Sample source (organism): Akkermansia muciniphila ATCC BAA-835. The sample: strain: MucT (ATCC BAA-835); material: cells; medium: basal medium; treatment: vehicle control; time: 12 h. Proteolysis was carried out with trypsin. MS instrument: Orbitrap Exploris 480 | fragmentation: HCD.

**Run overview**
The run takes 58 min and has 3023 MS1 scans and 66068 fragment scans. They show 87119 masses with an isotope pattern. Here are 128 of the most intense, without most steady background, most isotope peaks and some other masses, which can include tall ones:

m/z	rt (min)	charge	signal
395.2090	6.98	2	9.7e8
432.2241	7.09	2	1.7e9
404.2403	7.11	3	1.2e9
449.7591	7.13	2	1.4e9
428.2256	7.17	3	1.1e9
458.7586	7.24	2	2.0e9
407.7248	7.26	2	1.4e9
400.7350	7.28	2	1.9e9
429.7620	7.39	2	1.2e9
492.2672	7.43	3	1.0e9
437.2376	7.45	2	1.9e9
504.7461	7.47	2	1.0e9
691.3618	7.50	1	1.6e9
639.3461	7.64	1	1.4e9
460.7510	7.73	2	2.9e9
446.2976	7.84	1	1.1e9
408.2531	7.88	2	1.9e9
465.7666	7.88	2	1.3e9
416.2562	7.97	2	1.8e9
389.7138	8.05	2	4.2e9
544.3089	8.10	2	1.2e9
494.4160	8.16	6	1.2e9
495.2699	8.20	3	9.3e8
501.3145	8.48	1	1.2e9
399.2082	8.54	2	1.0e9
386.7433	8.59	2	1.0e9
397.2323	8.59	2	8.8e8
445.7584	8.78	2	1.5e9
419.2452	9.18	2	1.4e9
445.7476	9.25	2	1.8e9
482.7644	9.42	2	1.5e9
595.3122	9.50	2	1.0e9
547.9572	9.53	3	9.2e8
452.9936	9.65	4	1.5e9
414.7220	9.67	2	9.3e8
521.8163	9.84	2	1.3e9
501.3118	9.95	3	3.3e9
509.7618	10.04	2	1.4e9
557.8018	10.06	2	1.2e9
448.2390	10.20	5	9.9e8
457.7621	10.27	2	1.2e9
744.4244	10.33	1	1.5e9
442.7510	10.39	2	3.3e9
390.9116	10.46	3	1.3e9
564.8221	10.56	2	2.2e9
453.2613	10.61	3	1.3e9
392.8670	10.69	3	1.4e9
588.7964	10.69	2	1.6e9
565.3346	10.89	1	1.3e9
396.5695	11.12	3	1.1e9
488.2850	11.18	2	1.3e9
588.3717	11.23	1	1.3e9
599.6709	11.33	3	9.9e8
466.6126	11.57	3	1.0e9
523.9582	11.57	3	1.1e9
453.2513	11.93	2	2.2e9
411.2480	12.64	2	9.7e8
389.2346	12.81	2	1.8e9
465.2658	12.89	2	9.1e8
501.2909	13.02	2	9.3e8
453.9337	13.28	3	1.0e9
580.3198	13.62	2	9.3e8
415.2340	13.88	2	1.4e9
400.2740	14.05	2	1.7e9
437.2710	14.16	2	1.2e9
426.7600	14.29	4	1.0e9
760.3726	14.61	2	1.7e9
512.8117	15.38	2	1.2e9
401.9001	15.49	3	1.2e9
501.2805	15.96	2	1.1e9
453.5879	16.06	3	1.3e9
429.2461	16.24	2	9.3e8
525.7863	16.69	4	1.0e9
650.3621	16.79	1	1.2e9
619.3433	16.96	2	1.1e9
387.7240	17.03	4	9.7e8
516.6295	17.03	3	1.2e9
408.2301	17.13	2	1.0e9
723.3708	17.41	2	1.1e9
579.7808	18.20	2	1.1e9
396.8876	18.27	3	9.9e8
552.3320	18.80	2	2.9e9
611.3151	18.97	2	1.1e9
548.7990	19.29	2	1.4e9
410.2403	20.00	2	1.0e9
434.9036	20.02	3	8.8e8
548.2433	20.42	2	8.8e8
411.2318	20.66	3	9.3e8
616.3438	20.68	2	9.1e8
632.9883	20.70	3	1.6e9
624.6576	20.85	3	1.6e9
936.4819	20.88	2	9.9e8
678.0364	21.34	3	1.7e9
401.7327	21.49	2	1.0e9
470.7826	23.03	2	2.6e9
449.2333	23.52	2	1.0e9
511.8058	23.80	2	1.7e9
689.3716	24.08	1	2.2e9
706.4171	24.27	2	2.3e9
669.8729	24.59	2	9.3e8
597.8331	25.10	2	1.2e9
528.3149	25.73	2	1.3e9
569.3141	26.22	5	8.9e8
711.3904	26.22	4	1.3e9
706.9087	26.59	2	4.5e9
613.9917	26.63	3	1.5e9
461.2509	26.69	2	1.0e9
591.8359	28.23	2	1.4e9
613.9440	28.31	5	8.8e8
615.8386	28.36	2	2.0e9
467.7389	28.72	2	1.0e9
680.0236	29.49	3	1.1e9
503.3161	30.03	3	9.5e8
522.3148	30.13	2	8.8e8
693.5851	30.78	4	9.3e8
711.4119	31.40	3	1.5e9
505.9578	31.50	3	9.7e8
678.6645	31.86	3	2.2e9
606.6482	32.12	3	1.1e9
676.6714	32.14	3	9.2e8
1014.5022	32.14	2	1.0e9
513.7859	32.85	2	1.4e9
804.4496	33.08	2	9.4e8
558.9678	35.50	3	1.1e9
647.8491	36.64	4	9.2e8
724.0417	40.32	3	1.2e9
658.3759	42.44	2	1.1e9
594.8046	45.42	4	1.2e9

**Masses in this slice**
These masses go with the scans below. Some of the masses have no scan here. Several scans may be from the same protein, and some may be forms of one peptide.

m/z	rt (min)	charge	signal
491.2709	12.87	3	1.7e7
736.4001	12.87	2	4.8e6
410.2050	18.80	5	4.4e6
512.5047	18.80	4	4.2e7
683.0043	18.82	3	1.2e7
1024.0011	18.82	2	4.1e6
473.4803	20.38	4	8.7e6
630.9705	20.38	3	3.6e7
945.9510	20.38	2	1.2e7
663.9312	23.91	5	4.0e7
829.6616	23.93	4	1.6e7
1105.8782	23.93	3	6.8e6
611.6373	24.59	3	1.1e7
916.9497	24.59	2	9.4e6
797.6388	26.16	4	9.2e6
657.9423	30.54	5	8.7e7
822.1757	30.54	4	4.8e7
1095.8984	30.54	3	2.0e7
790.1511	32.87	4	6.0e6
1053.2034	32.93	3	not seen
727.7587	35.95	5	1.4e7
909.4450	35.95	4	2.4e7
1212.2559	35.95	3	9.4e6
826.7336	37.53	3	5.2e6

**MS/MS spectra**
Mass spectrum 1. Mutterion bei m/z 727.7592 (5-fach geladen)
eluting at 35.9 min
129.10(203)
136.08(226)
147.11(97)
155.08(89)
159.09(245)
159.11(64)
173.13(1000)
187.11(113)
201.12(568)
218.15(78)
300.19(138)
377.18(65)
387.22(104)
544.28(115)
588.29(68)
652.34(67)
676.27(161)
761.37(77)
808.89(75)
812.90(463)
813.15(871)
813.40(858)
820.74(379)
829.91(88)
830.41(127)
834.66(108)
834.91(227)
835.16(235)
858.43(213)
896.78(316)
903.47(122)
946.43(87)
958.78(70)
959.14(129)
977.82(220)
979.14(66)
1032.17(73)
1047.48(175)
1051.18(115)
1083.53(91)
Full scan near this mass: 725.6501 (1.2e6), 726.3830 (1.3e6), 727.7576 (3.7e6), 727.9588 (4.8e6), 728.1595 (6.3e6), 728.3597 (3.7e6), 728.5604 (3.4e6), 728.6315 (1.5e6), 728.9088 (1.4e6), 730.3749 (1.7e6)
Identified fragments: y(1) +K at 147.11, y(2) +A at 218.15, y(4) +YY at 544.28, y(7) +WTD at 946.43, y(8) +T at 1047.48, y(9) 2+ +K at 588.29, y(10) 2+ +K at 652.34, y(13) 2+ +PEE at 829.91, y(21) 3+ at 858.43, y(22) 3+ +D at 896.78, y(23) 3+ +W at 958.78, y(24) 3+ +G at 977.82, y(25) 3+ +Y at 1032.17, y(26) 3+ +G at 1051.18, y(27) 3+ +P at 1083.53, b(2) +SI at 201.12, b(3) +V at 300.19, b(4) +S at 387.22, b(8) at 761.37, b(22) 3+ at 820.74, b(25) 3+ +KTW at 959.14, y(1)-H2O at 129.10, a(2) at 173.13, internal-PG at 155.08, internal-VS-CO at 159.11, internal-VS at 187.11, immonium Y at 136.08, immonium W at 159.09, y(13) 2+ iso1 at 830.41
Peptide matches:
- SIVSPGYGWDLGELNRMTPEEKKTWTDYYAK: 99%
Protein: Sulfatase (Amuc_1074, B2UR15)

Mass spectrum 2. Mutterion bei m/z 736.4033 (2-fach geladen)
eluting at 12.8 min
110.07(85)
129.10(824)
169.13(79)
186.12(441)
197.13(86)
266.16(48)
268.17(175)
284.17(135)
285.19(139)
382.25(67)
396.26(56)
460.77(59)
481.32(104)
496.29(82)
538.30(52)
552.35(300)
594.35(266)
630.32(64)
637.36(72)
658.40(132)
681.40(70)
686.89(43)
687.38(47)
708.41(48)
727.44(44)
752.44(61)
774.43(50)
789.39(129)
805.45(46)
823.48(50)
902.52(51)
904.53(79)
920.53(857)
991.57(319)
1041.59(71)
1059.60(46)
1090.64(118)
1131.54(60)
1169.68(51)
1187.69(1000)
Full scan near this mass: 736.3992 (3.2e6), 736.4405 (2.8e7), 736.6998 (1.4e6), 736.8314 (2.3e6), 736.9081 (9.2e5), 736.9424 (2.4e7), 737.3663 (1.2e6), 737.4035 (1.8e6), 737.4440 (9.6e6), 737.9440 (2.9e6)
Identified fragments: y(6) at 789.39, y(9) +DQV at 1131.54, y(10) 2+ +K at 630.32, y(1)-H2O at 129.10
Peptide matches:
- VLKDQVPEEMRK: 90%
Protein: Sulfatase (Amuc_1074, B2UR15)
Another precursor seems to contribute: VGKPVAPAAGQLVHK [z=2] - y(2) at 284.17, b(3) at 285.19, b(4) at 382.25, b(6) at 552.35, y(6) at 681.40, y(7) at 752.44, y(8) at 823.48, y(9) at 920.53, y(10) at 991.57, y(11) at 1090.64, y(12) at 1187.69

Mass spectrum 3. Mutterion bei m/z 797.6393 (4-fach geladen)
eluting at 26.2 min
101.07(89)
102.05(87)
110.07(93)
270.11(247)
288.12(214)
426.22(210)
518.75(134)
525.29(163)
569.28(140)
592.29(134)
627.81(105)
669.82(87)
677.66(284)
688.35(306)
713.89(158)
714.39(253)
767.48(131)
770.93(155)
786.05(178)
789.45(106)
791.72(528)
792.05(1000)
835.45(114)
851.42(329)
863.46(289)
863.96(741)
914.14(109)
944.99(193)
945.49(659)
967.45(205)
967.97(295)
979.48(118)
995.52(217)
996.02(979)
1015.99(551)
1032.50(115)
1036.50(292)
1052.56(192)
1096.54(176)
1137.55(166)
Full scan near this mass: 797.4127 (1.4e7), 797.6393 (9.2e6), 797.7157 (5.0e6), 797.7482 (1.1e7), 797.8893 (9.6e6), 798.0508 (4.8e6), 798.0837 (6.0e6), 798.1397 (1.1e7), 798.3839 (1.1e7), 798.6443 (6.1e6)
Identified fragments: y(6) at 789.45, y(16) 2+ at 967.45, y(17) 2+ +P at 1015.99, y(17) 3+ at 677.66, b(12) 2+ at 627.81, immonium E at 102.05, immonium H at 110.07
Peptide matches:
- HLGKVDTSSMTPPANFHDDYANRPEFLK: 60%
- anything else: 40%
Protein: Sulfatase (Amuc_1074, B2UR15), if the peptide is right
Another precursor seems to contribute: QAQEAVREAAEATGQYYVNHR [z=3] - y(3) at 426.22, y(4) at 525.29, y(5) at 688.35, y(6) at 851.42, y(8) at 1036.50

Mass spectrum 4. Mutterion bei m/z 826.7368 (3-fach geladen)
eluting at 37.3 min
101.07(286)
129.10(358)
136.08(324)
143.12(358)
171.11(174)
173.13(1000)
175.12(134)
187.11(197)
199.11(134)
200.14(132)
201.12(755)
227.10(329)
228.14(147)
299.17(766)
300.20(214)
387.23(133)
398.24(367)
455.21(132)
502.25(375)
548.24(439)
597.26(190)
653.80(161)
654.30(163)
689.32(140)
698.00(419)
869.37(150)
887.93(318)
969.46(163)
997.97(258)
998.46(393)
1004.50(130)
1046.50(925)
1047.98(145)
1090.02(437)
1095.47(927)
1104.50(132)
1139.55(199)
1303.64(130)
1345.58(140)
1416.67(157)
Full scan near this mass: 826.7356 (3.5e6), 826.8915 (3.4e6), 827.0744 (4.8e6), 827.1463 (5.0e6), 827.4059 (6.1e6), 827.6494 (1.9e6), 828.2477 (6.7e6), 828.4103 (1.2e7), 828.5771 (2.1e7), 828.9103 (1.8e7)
Compared with scan 1, the neutral mass is about 1156.57 Da lighter. Shared peaks include scan 1's b(2), b(3) and b(4).
Identified fragments: y(4) at 502.25, y(8) at 1004.50, y(11) +GEL at 1303.64, y(15) 2+ at 887.93, y(16) 2+ +Y at 969.46, y(17) 2+ +G at 997.97, y(18) 2+ +P at 1046.50, y(19) 2+ +S at 1090.02, y(20) 2+ +V at 1139.55, b(2) +SI at 201.12, b(3) +V at 300.20, b(4) +S at 387.23, y(1)-H2O at 129.10, a(2) at 173.13, internal-LG-CO at 143.12, internal-LG at 171.11, internal-VS at 187.11, internal-TP at 199.11, internal-LN-CO at 200.14, internal-PE at 227.10, internal-LN at 228.14, immonium Y at 136.08, y(17) 2+ iso1 at 998.46
Peptide matches:
- SIVSPGYGWDLGELNRMTPEEK: 90%
Protein: Sulfatase (Amuc_1074, B2UR15)

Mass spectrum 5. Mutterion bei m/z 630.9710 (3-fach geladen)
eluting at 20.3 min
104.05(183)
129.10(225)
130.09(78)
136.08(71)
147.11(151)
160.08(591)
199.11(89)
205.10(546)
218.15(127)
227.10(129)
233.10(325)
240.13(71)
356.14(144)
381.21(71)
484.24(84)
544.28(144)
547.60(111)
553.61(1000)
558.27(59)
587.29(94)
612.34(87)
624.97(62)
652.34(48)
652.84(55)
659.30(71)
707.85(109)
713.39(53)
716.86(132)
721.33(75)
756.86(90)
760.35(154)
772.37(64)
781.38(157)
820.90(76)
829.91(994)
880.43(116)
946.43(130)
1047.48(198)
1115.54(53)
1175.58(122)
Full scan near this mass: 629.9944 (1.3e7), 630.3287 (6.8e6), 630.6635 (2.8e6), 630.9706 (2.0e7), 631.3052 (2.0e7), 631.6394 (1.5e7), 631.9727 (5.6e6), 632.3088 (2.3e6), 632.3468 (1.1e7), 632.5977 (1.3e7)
Relative to scan 1, this peptide measures about 1743.87 Da lighter. The peaks in common include scan 1's y(1), y(2), y(4), y(7), y(8), y(10) 2+ and y(13) 2+.
Identified fragments: y(1) +K at 147.11, y(2) +A at 218.15, y(3) +Y at 381.21, y(4) +Y at 544.28, y(5) +D at 659.30, y(6) +T at 760.35, y(7) +W at 946.43, y(8) +T at 1047.48, y(9) +K at 1175.58, y(10) 2+ +K at 652.34, y(11) 2+ +E at 716.86, y(12) 2+ +E at 781.38, y(13) 2+ +P at 829.91, y(13) 3+ at 553.61, y(14) 2+ +T at 880.43, y(14) 3+ at 587.29, b(2) +MT at 233.10, y(1)-H2O at 129.10, y(1)-NH3 at 130.09, y(11)-H2O 2+ at 707.85, y(12)-H2O 2+ at 772.37, y(13)-H2O 2+ at 820.90, a(2) at 205.10, precursor-H2O 3+ at 624.97, internal-TP at 199.11, internal-PE at 227.10, internal-PEE at 356.14, internal-PEEK at 484.24, internal-PEEKK at 612.34, internal-PEEKKT at 713.39, immonium M at 104.05, immonium Y at 136.08, y(10) 2+ iso1 at 652.84
Peptide matches:
- MTPEEKKTWTDYYAK: 99%
Protein: Sulfatase (Amuc_1074, B2UR15)

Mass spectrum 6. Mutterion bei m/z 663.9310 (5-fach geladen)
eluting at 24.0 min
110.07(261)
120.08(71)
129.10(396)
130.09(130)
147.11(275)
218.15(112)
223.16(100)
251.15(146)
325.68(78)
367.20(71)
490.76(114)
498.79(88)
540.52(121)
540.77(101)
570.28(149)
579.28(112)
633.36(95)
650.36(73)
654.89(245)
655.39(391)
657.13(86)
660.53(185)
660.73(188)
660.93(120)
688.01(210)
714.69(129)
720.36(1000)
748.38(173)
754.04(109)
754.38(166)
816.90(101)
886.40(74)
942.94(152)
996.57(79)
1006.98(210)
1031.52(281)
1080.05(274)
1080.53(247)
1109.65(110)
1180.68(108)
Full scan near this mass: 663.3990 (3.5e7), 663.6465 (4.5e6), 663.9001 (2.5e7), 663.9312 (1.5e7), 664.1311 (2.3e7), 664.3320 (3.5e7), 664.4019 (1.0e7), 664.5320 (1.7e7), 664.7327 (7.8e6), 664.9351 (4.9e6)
Identified fragments: y(1) +K at 147.11, y(10) 2+ at 633.36, y(12) 2+ +DD at 748.38, y(13) 2+ +H at 816.90, y(17) 2+ at 1031.52, y(17) 3+ at 688.01, y(18) 2+ +P at 1080.05, y(18) 3+ at 720.36, y(19) 3+ +T at 754.04, b(2) +HL at 251.15, b(6) at 650.36, b(6) 2+ at 325.68, b(11) 2+ at 579.28, y(1)-H2O at 129.10, y(1)-NH3 at 130.09, b(7)-H2O 2+ at 367.20, b(11)-H2O 2+ at 570.28, a(2) at 223.16, precursor-NH3 5+ at 660.53, immonium H at 110.07, immonium F at 120.08, precursor-NH3 5+ iso1 at 660.73, precursor-NH3 5+ iso2 at 660.93, y(19) 3+ iso1 at 754.38
Peptide matches:
- HLGKVDTSSMTPPANFHDDYANRPEFLKK: 90%
Protein: Sulfatase (Amuc_1074, B2UR15)

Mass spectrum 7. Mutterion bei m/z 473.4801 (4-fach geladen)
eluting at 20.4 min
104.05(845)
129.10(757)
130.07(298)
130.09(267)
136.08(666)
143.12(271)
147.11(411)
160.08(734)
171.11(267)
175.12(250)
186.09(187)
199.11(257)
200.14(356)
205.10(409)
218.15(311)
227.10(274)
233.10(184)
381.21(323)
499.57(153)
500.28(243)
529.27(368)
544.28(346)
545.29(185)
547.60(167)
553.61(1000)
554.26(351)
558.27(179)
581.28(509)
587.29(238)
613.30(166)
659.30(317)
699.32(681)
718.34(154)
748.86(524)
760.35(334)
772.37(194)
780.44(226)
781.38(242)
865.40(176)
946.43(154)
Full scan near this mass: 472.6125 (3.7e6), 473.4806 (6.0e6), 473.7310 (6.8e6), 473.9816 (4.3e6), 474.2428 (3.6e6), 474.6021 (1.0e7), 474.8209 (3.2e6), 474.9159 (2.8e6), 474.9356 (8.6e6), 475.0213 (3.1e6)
The same neutral mass as scan 5, in a different charge state and at about the same time. Recurring here: that scan's y(3), y(4), y(5), y(6), y(7), y(12) 2+, y(13) 3+ and y(14) 3+.
Identified fragments: y(1) +K at 147.11, y(2) +A at 218.15, y(3) +Y at 381.21, y(4) +Y at 544.28, y(5) +D at 659.30, y(6) +T at 760.35, y(7) +W at 946.43, y(12) 2+ at 781.38, y(13) 3+ +P at 553.61, y(14) 3+ +T at 587.29, b(2) +MT at 233.10, y(1)-H2O at 129.10, y(1)-NH3 at 130.09, y(2)-H2O at 200.14, y(12)-H2O 2+ at 772.37, a(2) at 205.10, internal-TP-CO at 171.11, internal-TP at 199.11, internal-PE at 227.10, immonium M at 104.05, immonium Y at 136.08
Peptide matches:
- MTPEEKKTWTDYYAK: 99%
Protein: Sulfatase (Amuc_1074, B2UR15)

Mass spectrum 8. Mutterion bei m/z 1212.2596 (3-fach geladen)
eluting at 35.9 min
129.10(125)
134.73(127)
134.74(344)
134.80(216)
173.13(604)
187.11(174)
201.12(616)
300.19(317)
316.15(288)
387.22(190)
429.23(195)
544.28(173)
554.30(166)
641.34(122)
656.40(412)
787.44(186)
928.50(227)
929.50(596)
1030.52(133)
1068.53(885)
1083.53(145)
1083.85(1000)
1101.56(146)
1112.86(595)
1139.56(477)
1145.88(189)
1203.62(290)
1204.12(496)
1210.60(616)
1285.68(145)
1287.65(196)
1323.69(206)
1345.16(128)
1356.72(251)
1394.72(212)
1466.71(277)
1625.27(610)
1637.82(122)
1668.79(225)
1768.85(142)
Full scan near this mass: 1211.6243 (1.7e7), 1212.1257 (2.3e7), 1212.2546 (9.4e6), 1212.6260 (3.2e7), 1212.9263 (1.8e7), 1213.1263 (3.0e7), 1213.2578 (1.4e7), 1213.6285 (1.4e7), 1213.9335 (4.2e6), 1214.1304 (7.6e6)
Same neutral mass as scan 1, at another charge and at about the same time. Shared peaks include that scan's b(2), b(3), b(4) and y(4).
Identified fragments: y(4) at 544.28, b(2) +SI at 201.12, b(3) +V at 300.19, b(4) +S at 387.22, b(24) 2+ at 1345.16, y(1)-H2O at 129.10, a(2) at 173.13
Peptide matches:
- SIVSPGYGWDLGELNRMTPEEKKTWTDYYAK: 60%
- anything else: 40%
Protein: Sulfatase (Amuc_1074, B2UR15), if the peptide is right
Another precursor seems to contribute: TDVLKVMNEAIAAPAQMSPNAPR [z=2] - b(3) at 316.15, b(4) at 429.23, y(5) at 554.30, y(6) at 641.34, b(6) at 656.40, b(7) at 787.44, b(9) at 1030.52, y(10) at 1068.53, b(10) at 1101.56, y(11) at 1139.56, y(12) at 1210.60, b(12) at 1285.68, y(13) at 1323.69, b(13) at 1356.72, y(14) at 1394.72, y(16) at 1637.82, y(17) at 1768.85

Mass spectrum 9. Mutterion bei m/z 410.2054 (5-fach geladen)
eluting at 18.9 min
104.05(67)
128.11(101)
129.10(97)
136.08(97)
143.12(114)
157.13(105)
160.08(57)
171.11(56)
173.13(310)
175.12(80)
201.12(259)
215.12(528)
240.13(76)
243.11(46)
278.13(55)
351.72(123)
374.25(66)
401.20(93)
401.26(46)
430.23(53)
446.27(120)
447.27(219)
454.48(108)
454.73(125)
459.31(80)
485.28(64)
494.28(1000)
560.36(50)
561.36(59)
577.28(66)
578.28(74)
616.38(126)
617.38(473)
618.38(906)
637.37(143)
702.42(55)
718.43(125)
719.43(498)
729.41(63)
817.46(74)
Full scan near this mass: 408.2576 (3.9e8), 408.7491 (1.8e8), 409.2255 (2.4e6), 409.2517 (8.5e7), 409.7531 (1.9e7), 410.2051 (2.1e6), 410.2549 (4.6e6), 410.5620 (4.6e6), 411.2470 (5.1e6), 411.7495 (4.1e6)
Identified fragments: y(1) +R at 175.12, y(3) +AK at 374.25, immonium M at 104.05, immonium Y at 136.08
Peptide matches:
- MTPEEKKTWTDYYAKR: 60%
- anything else: 40%
Protein: Sulfatase (Amuc_1074, B2UR15), if the peptide is right

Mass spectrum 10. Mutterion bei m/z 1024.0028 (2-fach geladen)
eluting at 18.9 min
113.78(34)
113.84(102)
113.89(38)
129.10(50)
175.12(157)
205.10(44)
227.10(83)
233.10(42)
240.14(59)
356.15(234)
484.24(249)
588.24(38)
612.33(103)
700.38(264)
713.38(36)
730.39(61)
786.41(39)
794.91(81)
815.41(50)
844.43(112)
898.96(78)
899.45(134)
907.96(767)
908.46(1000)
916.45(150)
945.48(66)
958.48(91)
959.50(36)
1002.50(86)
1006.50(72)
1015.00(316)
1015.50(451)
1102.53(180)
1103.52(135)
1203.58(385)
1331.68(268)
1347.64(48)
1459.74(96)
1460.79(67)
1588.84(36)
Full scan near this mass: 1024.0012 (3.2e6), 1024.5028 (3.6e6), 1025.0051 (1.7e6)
Compared with scan 7, the neutral mass is about 156.10 Da heavier. The peaks in common include that scan's b(2). Moved by the same mass: that scan's y(4) to 700.38 (y(5) here), y(5) to 815.41 (y(6) here), y(6) to 916.45 (y(7) here), y(7) to 1102.53 (y(8) here).
Identified fragments: y(1) +R at 175.12, y(5) at 700.38, y(6) +D at 815.41, y(7) +T at 916.45, y(8) +W at 1102.53, y(9) +T at 1203.58, y(10) +K at 1331.68, y(11) +K at 1459.74, y(11) 2+ at 730.39, y(12) +E at 1588.84, y(12) 2+ at 794.91, y(14) 2+ +PE at 907.96, y(15) 2+ +T at 958.48, b(2) +MT at 233.10, b(5) +PEE at 588.24, b(7) +KK at 844.43, b(8) +T at 945.48, b(11) +WTD at 1347.64, y(12)-NH3 2+ at 786.41, y(14)-H2O 2+ at 898.96, y(14)-NH3 2+ at 899.45, a(2) at 205.10, precursor-H2O 2+ at 1015.00, precursor-NH3 2+ at 1015.50, internal-PE at 227.10, internal-PEE at 356.15, internal-PEEK at 484.24, internal-PEEKKT at 713.38, y(14) 2+ iso1 at 908.46
Peptide matches:
- MTPEEKKTWTDYYAKR: 99%
Protein: Sulfatase (Amuc_1074, B2UR15)

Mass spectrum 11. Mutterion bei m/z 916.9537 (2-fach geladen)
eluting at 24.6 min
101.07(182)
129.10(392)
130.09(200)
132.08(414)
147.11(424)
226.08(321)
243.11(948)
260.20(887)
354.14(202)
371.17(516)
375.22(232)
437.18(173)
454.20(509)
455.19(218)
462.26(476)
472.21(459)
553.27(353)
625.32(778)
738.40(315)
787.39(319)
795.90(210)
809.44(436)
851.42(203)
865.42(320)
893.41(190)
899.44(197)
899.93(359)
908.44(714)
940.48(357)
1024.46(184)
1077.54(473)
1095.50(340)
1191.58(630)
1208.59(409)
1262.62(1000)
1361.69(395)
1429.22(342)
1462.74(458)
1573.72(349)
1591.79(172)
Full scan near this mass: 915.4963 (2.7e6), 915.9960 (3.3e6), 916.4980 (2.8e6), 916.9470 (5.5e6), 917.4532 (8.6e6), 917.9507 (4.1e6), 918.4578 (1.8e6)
Identified fragments: y(1) +K at 147.11, y(2) +L at 260.20, y(3) +D at 375.22, y(4) +S at 462.26, y(5) +Y at 625.32, y(6) +I at 738.40, y(7) +A at 809.44, y(8) +M at 940.48, y(9) +H at 1077.54, y(10) +N at 1191.58, y(11) +A at 1262.62, y(12) +V at 1361.69, y(13) +T at 1462.74, y(14) 2+ +Q at 795.90, b(2) +NQ at 243.11, b(3) +Q at 371.17, b(4) +T at 472.21, b(8) at 893.41, b(9) +M at 1024.46, b(10) +A at 1095.50, b(11) +I at 1208.59, y(1)-H2O at 129.10, y(1)-NH3 at 130.09, y(14)-NH3 2+ at 787.39, y(15)-NH3 2+ at 851.42, b(2)-NH3 at 226.08, b(3)-NH3 at 354.14, b(4)-H2O at 454.20, b(4)-NH3 at 455.19, b(5)-H2O at 553.27, a(8) at 865.42, precursor-NH3 2+ at 908.44, immonium Q at 101.07
Peptide matches:
- NQQTVANHMAIYSDLK: 99%
Protein: Sulfatase (Amuc_1074, B2UR15)

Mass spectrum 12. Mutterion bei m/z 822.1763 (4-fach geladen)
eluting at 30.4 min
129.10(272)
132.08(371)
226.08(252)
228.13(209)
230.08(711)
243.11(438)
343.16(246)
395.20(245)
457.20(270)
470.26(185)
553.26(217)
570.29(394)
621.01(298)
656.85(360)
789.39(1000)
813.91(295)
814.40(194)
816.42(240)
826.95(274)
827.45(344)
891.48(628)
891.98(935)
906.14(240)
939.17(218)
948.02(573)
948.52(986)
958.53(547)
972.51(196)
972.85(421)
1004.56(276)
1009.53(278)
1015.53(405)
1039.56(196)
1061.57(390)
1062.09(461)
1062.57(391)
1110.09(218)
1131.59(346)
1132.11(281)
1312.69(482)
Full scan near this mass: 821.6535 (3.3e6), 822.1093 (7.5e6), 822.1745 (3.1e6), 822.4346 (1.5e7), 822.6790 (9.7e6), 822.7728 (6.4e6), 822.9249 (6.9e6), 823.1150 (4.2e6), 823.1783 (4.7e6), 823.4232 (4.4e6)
Identified fragments: y(6) at 789.39, y(6) 2+ at 395.20, y(17) 2+ at 1039.56, y(25) 3+ at 972.51, b(2) +NQ at 243.11, y(1)-H2O at 129.10, b(2)-NH3 at 226.08, b(5)-H2O at 553.26, y(25) 3+ iso1 at 972.85
Peptide matches:
- NQQTVANHMAIYSDLKVLKDQVPEEMRK: 60%
- anything else: 40%
Protein: Sulfatase (Amuc_1074, B2UR15), if the peptide is right
Another precursor seems to contribute: DNLNLIEVQIPAADPAKREETK [z=3] - b(2) at 230.08, b(3) at 343.16, b(4) at 457.20, b(5) at 570.29, y(8) at 958.53, y(12) at 1312.69

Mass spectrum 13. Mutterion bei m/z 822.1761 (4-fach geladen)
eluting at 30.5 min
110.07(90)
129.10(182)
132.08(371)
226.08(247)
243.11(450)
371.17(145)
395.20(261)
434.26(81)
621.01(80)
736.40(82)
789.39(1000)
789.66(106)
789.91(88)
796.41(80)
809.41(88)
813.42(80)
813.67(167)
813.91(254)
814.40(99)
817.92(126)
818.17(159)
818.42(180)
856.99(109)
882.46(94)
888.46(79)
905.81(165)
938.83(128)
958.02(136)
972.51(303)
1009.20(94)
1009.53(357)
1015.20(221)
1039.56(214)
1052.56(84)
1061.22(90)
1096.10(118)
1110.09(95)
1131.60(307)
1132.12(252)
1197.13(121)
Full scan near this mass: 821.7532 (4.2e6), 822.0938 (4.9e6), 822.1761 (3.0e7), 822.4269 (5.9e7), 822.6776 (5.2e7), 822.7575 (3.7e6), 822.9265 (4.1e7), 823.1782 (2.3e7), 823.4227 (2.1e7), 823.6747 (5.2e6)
Identified fragments: y(3) +MRK at 434.26, y(6) +PEE at 789.39, y(6) 2+ at 395.20, y(7) +V at 888.46, y(12) 2+ at 736.40, y(14) 2+ +LK at 856.99, y(16) 2+ +SD at 958.02, y(17) 2+ +Y at 1039.56, y(18) 2+ +I at 1096.10, y(20) 2+ +MA at 1197.13, y(23) 3+ +ANH at 905.81, y(24) 3+ +V at 938.83, y(25) 3+ +T at 972.51, y(26) 3+ +Q at 1015.20, b(2) +NQ at 243.11, b(3) +Q at 371.17, y(1)-H2O at 129.10, b(2)-NH3 at 226.08, precursor-NH3 4+ at 817.92, immonium H at 110.07, precursor-NH3 4+ iso1 at 818.17, precursor-NH3 4+ iso2 at 818.42
Peptide matches:
- NQQTVANHMAIYSDLKVLKDQVPEEMRK: 99%
Protein: Sulfatase (Amuc_1074, B2UR15)

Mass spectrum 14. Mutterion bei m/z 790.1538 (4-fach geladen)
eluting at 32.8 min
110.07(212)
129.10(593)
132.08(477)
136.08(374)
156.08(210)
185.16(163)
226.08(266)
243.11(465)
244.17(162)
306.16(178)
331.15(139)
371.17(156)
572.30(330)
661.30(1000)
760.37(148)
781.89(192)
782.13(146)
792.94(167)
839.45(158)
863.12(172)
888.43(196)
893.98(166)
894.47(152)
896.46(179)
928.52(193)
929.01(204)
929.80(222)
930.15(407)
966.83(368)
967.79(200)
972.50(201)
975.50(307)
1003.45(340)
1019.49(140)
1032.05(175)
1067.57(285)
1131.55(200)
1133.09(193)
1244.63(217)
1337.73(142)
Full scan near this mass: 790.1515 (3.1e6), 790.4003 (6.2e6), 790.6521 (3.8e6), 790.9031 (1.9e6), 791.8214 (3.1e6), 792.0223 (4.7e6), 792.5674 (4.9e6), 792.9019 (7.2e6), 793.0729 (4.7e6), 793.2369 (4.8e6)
Against scan 13, the neutral mass is about 128.09 Da lighter. Recurring here: scan 13's b(2) and b(3). Moved by the same mass, divided by the ion's charge: scan 13's y(3) to 306.16 (y(2) here), y(6) to 661.30 (y(5) here), y(6) 2+ to 331.15 (y(5) 2+ here), y(7) to 760.37 (y(6) here), y(14) 2+ to 792.94 (y(13) 2+ here).
Identified fragments: y(2) +MR at 306.16, y(5) +PEE at 661.30, y(5) 2+ at 331.15, y(6) +V at 760.37, y(7) +Q at 888.43, y(8) +D at 1003.45, y(9) +K at 1131.55, y(10) +L at 1244.63, y(13) 2+ +LKV at 792.94, y(15) 2+ +SD at 893.98, y(16) 2+ +Y at 975.50, y(17) 2+ +I at 1032.05, y(18) 2+ +A at 1067.57, y(19) 2+ +M at 1133.09, y(25) 3+ at 972.50, b(2) +NQ at 243.11, b(3) +Q at 371.17, b(2)-NH3 at 226.08, immonium H at 110.07, immonium Y at 136.08
Peptide matches:
- NQQTVANHMAIYSDLKVLKDQVPEEMR: 99%
Protein: Sulfatase (Amuc_1074, B2UR15)

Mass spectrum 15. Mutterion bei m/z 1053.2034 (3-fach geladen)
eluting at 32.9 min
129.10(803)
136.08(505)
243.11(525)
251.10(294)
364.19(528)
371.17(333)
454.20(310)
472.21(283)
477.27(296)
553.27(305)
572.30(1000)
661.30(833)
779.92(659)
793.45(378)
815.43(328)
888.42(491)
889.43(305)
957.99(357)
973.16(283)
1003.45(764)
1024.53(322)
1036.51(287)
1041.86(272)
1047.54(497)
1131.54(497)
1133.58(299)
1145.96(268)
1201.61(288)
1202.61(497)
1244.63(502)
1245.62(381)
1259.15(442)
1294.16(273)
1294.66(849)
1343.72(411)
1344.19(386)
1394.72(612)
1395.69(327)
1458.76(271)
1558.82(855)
The same neutral mass as scan 14, in a different charge state and at about the same time. Shared peaks include that scan's b(2), b(3), y(5), y(7), y(8), y(9) and y(10).
Identified fragments: y(5) at 661.30, y(7) +QV at 888.42, y(8) +D at 1003.45, y(9) +K at 1131.54, y(10) +L at 1244.63, y(11) +V at 1343.72, y(20) 2+ at 1201.61, y(22) 2+ +AN at 1294.16, b(2) +NQ at 243.11, b(3) +Q at 371.17, b(4) +T at 472.21, b(4)-H2O at 454.20, b(5)-H2O at 553.27, precursor-NH3 3+ at 1047.54, internal-IYS at 364.19, immonium Y at 136.08
Peptide matches:
- NQQTVANHMAIYSDLKVLKDQVPEEMR: 90%
Protein: Sulfatase (Amuc_1074, B2UR15)

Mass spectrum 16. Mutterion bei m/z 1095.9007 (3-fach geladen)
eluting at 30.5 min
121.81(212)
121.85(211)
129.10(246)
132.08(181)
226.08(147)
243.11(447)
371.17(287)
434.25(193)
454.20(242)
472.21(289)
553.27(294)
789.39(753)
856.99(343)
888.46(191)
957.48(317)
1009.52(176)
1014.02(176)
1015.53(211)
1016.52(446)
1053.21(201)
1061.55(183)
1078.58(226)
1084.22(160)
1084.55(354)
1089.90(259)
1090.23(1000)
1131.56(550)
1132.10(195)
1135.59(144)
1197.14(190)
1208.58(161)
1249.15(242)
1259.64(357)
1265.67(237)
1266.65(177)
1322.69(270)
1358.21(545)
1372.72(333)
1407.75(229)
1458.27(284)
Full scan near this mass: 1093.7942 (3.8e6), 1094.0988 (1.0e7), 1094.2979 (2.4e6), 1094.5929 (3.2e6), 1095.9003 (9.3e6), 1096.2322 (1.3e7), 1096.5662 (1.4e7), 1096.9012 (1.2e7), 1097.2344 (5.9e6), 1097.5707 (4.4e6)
The same neutral mass as scan 13, in a different charge state and at about the same time. Recurring here: that scan's b(2), b(3), y(3), y(6), y(7), y(14) 2+ and y(20) 2+.
Identified fragments: y(3) +MRK at 434.25, y(6) +PEE at 789.39, y(7) +V at 888.46, y(8) +Q at 1016.52, y(9) +D at 1131.56, y(10) +K at 1259.64, y(11) +L at 1372.72, y(14) 2+ +LKV at 856.99, y(20) 2+ at 1197.14, y(21) 2+ +H at 1265.67, y(22) 2+ +N at 1322.69, y(23) 2+ +A at 1358.21, y(24) 2+ +V at 1407.75, y(25) 2+ +T at 1458.27, b(2) +NQ at 243.11, b(3) +Q at 371.17, b(4) +T at 472.21, b(11) at 1208.58, b(17) 2+ at 957.48, b(18) 2+ +L at 1014.02, b(20) 2+ +KD at 1135.59, b(22) 2+ +QV at 1249.15, y(1)-H2O at 129.10, b(2)-NH3 at 226.08, b(4)-H2O at 454.20, b(5)-H2O at 553.27, precursor-H2O 3+ at 1089.90, precursor-NH3 3+ at 1090.23
Peptide matches:
- NQQTVANHMAIYSDLKVLKDQVPEEMRK: 99%
Protein: Sulfatase (Amuc_1074, B2UR15)

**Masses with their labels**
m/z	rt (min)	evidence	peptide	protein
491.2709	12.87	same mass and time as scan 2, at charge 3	VLKDQVPEEMRK	Sulfatase (B2UR15)
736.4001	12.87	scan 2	VLKDQVPEEMRK	Sulfatase (B2UR15)
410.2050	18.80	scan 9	MTPEEKKTWTDYYAKR (uncertain)	Sulfatase (B2UR15), if the peptide is right
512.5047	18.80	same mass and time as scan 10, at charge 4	MTPEEKKTWTDYYAKR	Sulfatase (B2UR15)
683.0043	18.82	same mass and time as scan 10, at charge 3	MTPEEKKTWTDYYAKR	Sulfatase (B2UR15)
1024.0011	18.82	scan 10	MTPEEKKTWTDYYAKR	Sulfatase (B2UR15)
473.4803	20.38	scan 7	MTPEEKKTWTDYYAK	Sulfatase (B2UR15)
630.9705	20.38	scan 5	MTPEEKKTWTDYYAK	Sulfatase (B2UR15)
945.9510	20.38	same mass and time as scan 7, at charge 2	MTPEEKKTWTDYYAK	Sulfatase (B2UR15)
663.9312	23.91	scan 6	HLGKVDTSSMTPPANFHDDYANRPEFLKK	Sulfatase (B2UR15)
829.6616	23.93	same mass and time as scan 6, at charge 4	HLGKVDTSSMTPPANFHDDYANRPEFLKK	Sulfatase (B2UR15)
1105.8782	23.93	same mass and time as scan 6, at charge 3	HLGKVDTSSMTPPANFHDDYANRPEFLKK	Sulfatase (B2UR15)
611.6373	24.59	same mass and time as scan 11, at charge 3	NQQTVANHMAIYSDLK	Sulfatase (B2UR15)
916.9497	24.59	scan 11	NQQTVANHMAIYSDLK	Sulfatase (B2UR15)
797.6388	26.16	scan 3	HLGKVDTSSMTPPANFHDDYANRPEFLK (uncertain)	Sulfatase (B2UR15), if the peptide is right
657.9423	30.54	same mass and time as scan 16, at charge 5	NQQTVANHMAIYSDLKVLKDQVPEEMRK	Sulfatase (B2UR15)
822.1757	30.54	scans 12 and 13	NQQTVANHMAIYSDLKVLKDQVPEEMRK	Sulfatase (B2UR15)
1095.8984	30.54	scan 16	NQQTVANHMAIYSDLKVLKDQVPEEMRK	Sulfatase (B2UR15)
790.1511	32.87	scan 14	NQQTVANHMAIYSDLKVLKDQVPEEMR	Sulfatase (B2UR15)
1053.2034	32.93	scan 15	NQQTVANHMAIYSDLKVLKDQVPEEMR	Sulfatase (B2UR15)
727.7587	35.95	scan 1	SIVSPGYGWDLGELNRMTPEEKKTWTDYYAK	Sulfatase (B2UR15)
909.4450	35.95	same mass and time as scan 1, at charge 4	SIVSPGYGWDLGELNRMTPEEKKTWTDYYAK	Sulfatase (B2UR15)
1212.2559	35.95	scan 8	SIVSPGYGWDLGELNRMTPEEKKTWTDYYAK (uncertain)	Sulfatase (B2UR15), if the peptide is right
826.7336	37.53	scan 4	SIVSPGYGWDLGELNRMTPEEK	Sulfatase (B2UR15)

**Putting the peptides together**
- Scans 1, 2, 4, 5, 6, 7, 10, 11, 13, 14, 15 and 16: 9 peptides of Sulfatase (Amuc_1074, B2UR15). These scans cover residues 215-303 of its 552 residues. Scans 3, 8, 9 and 12 may belong here too.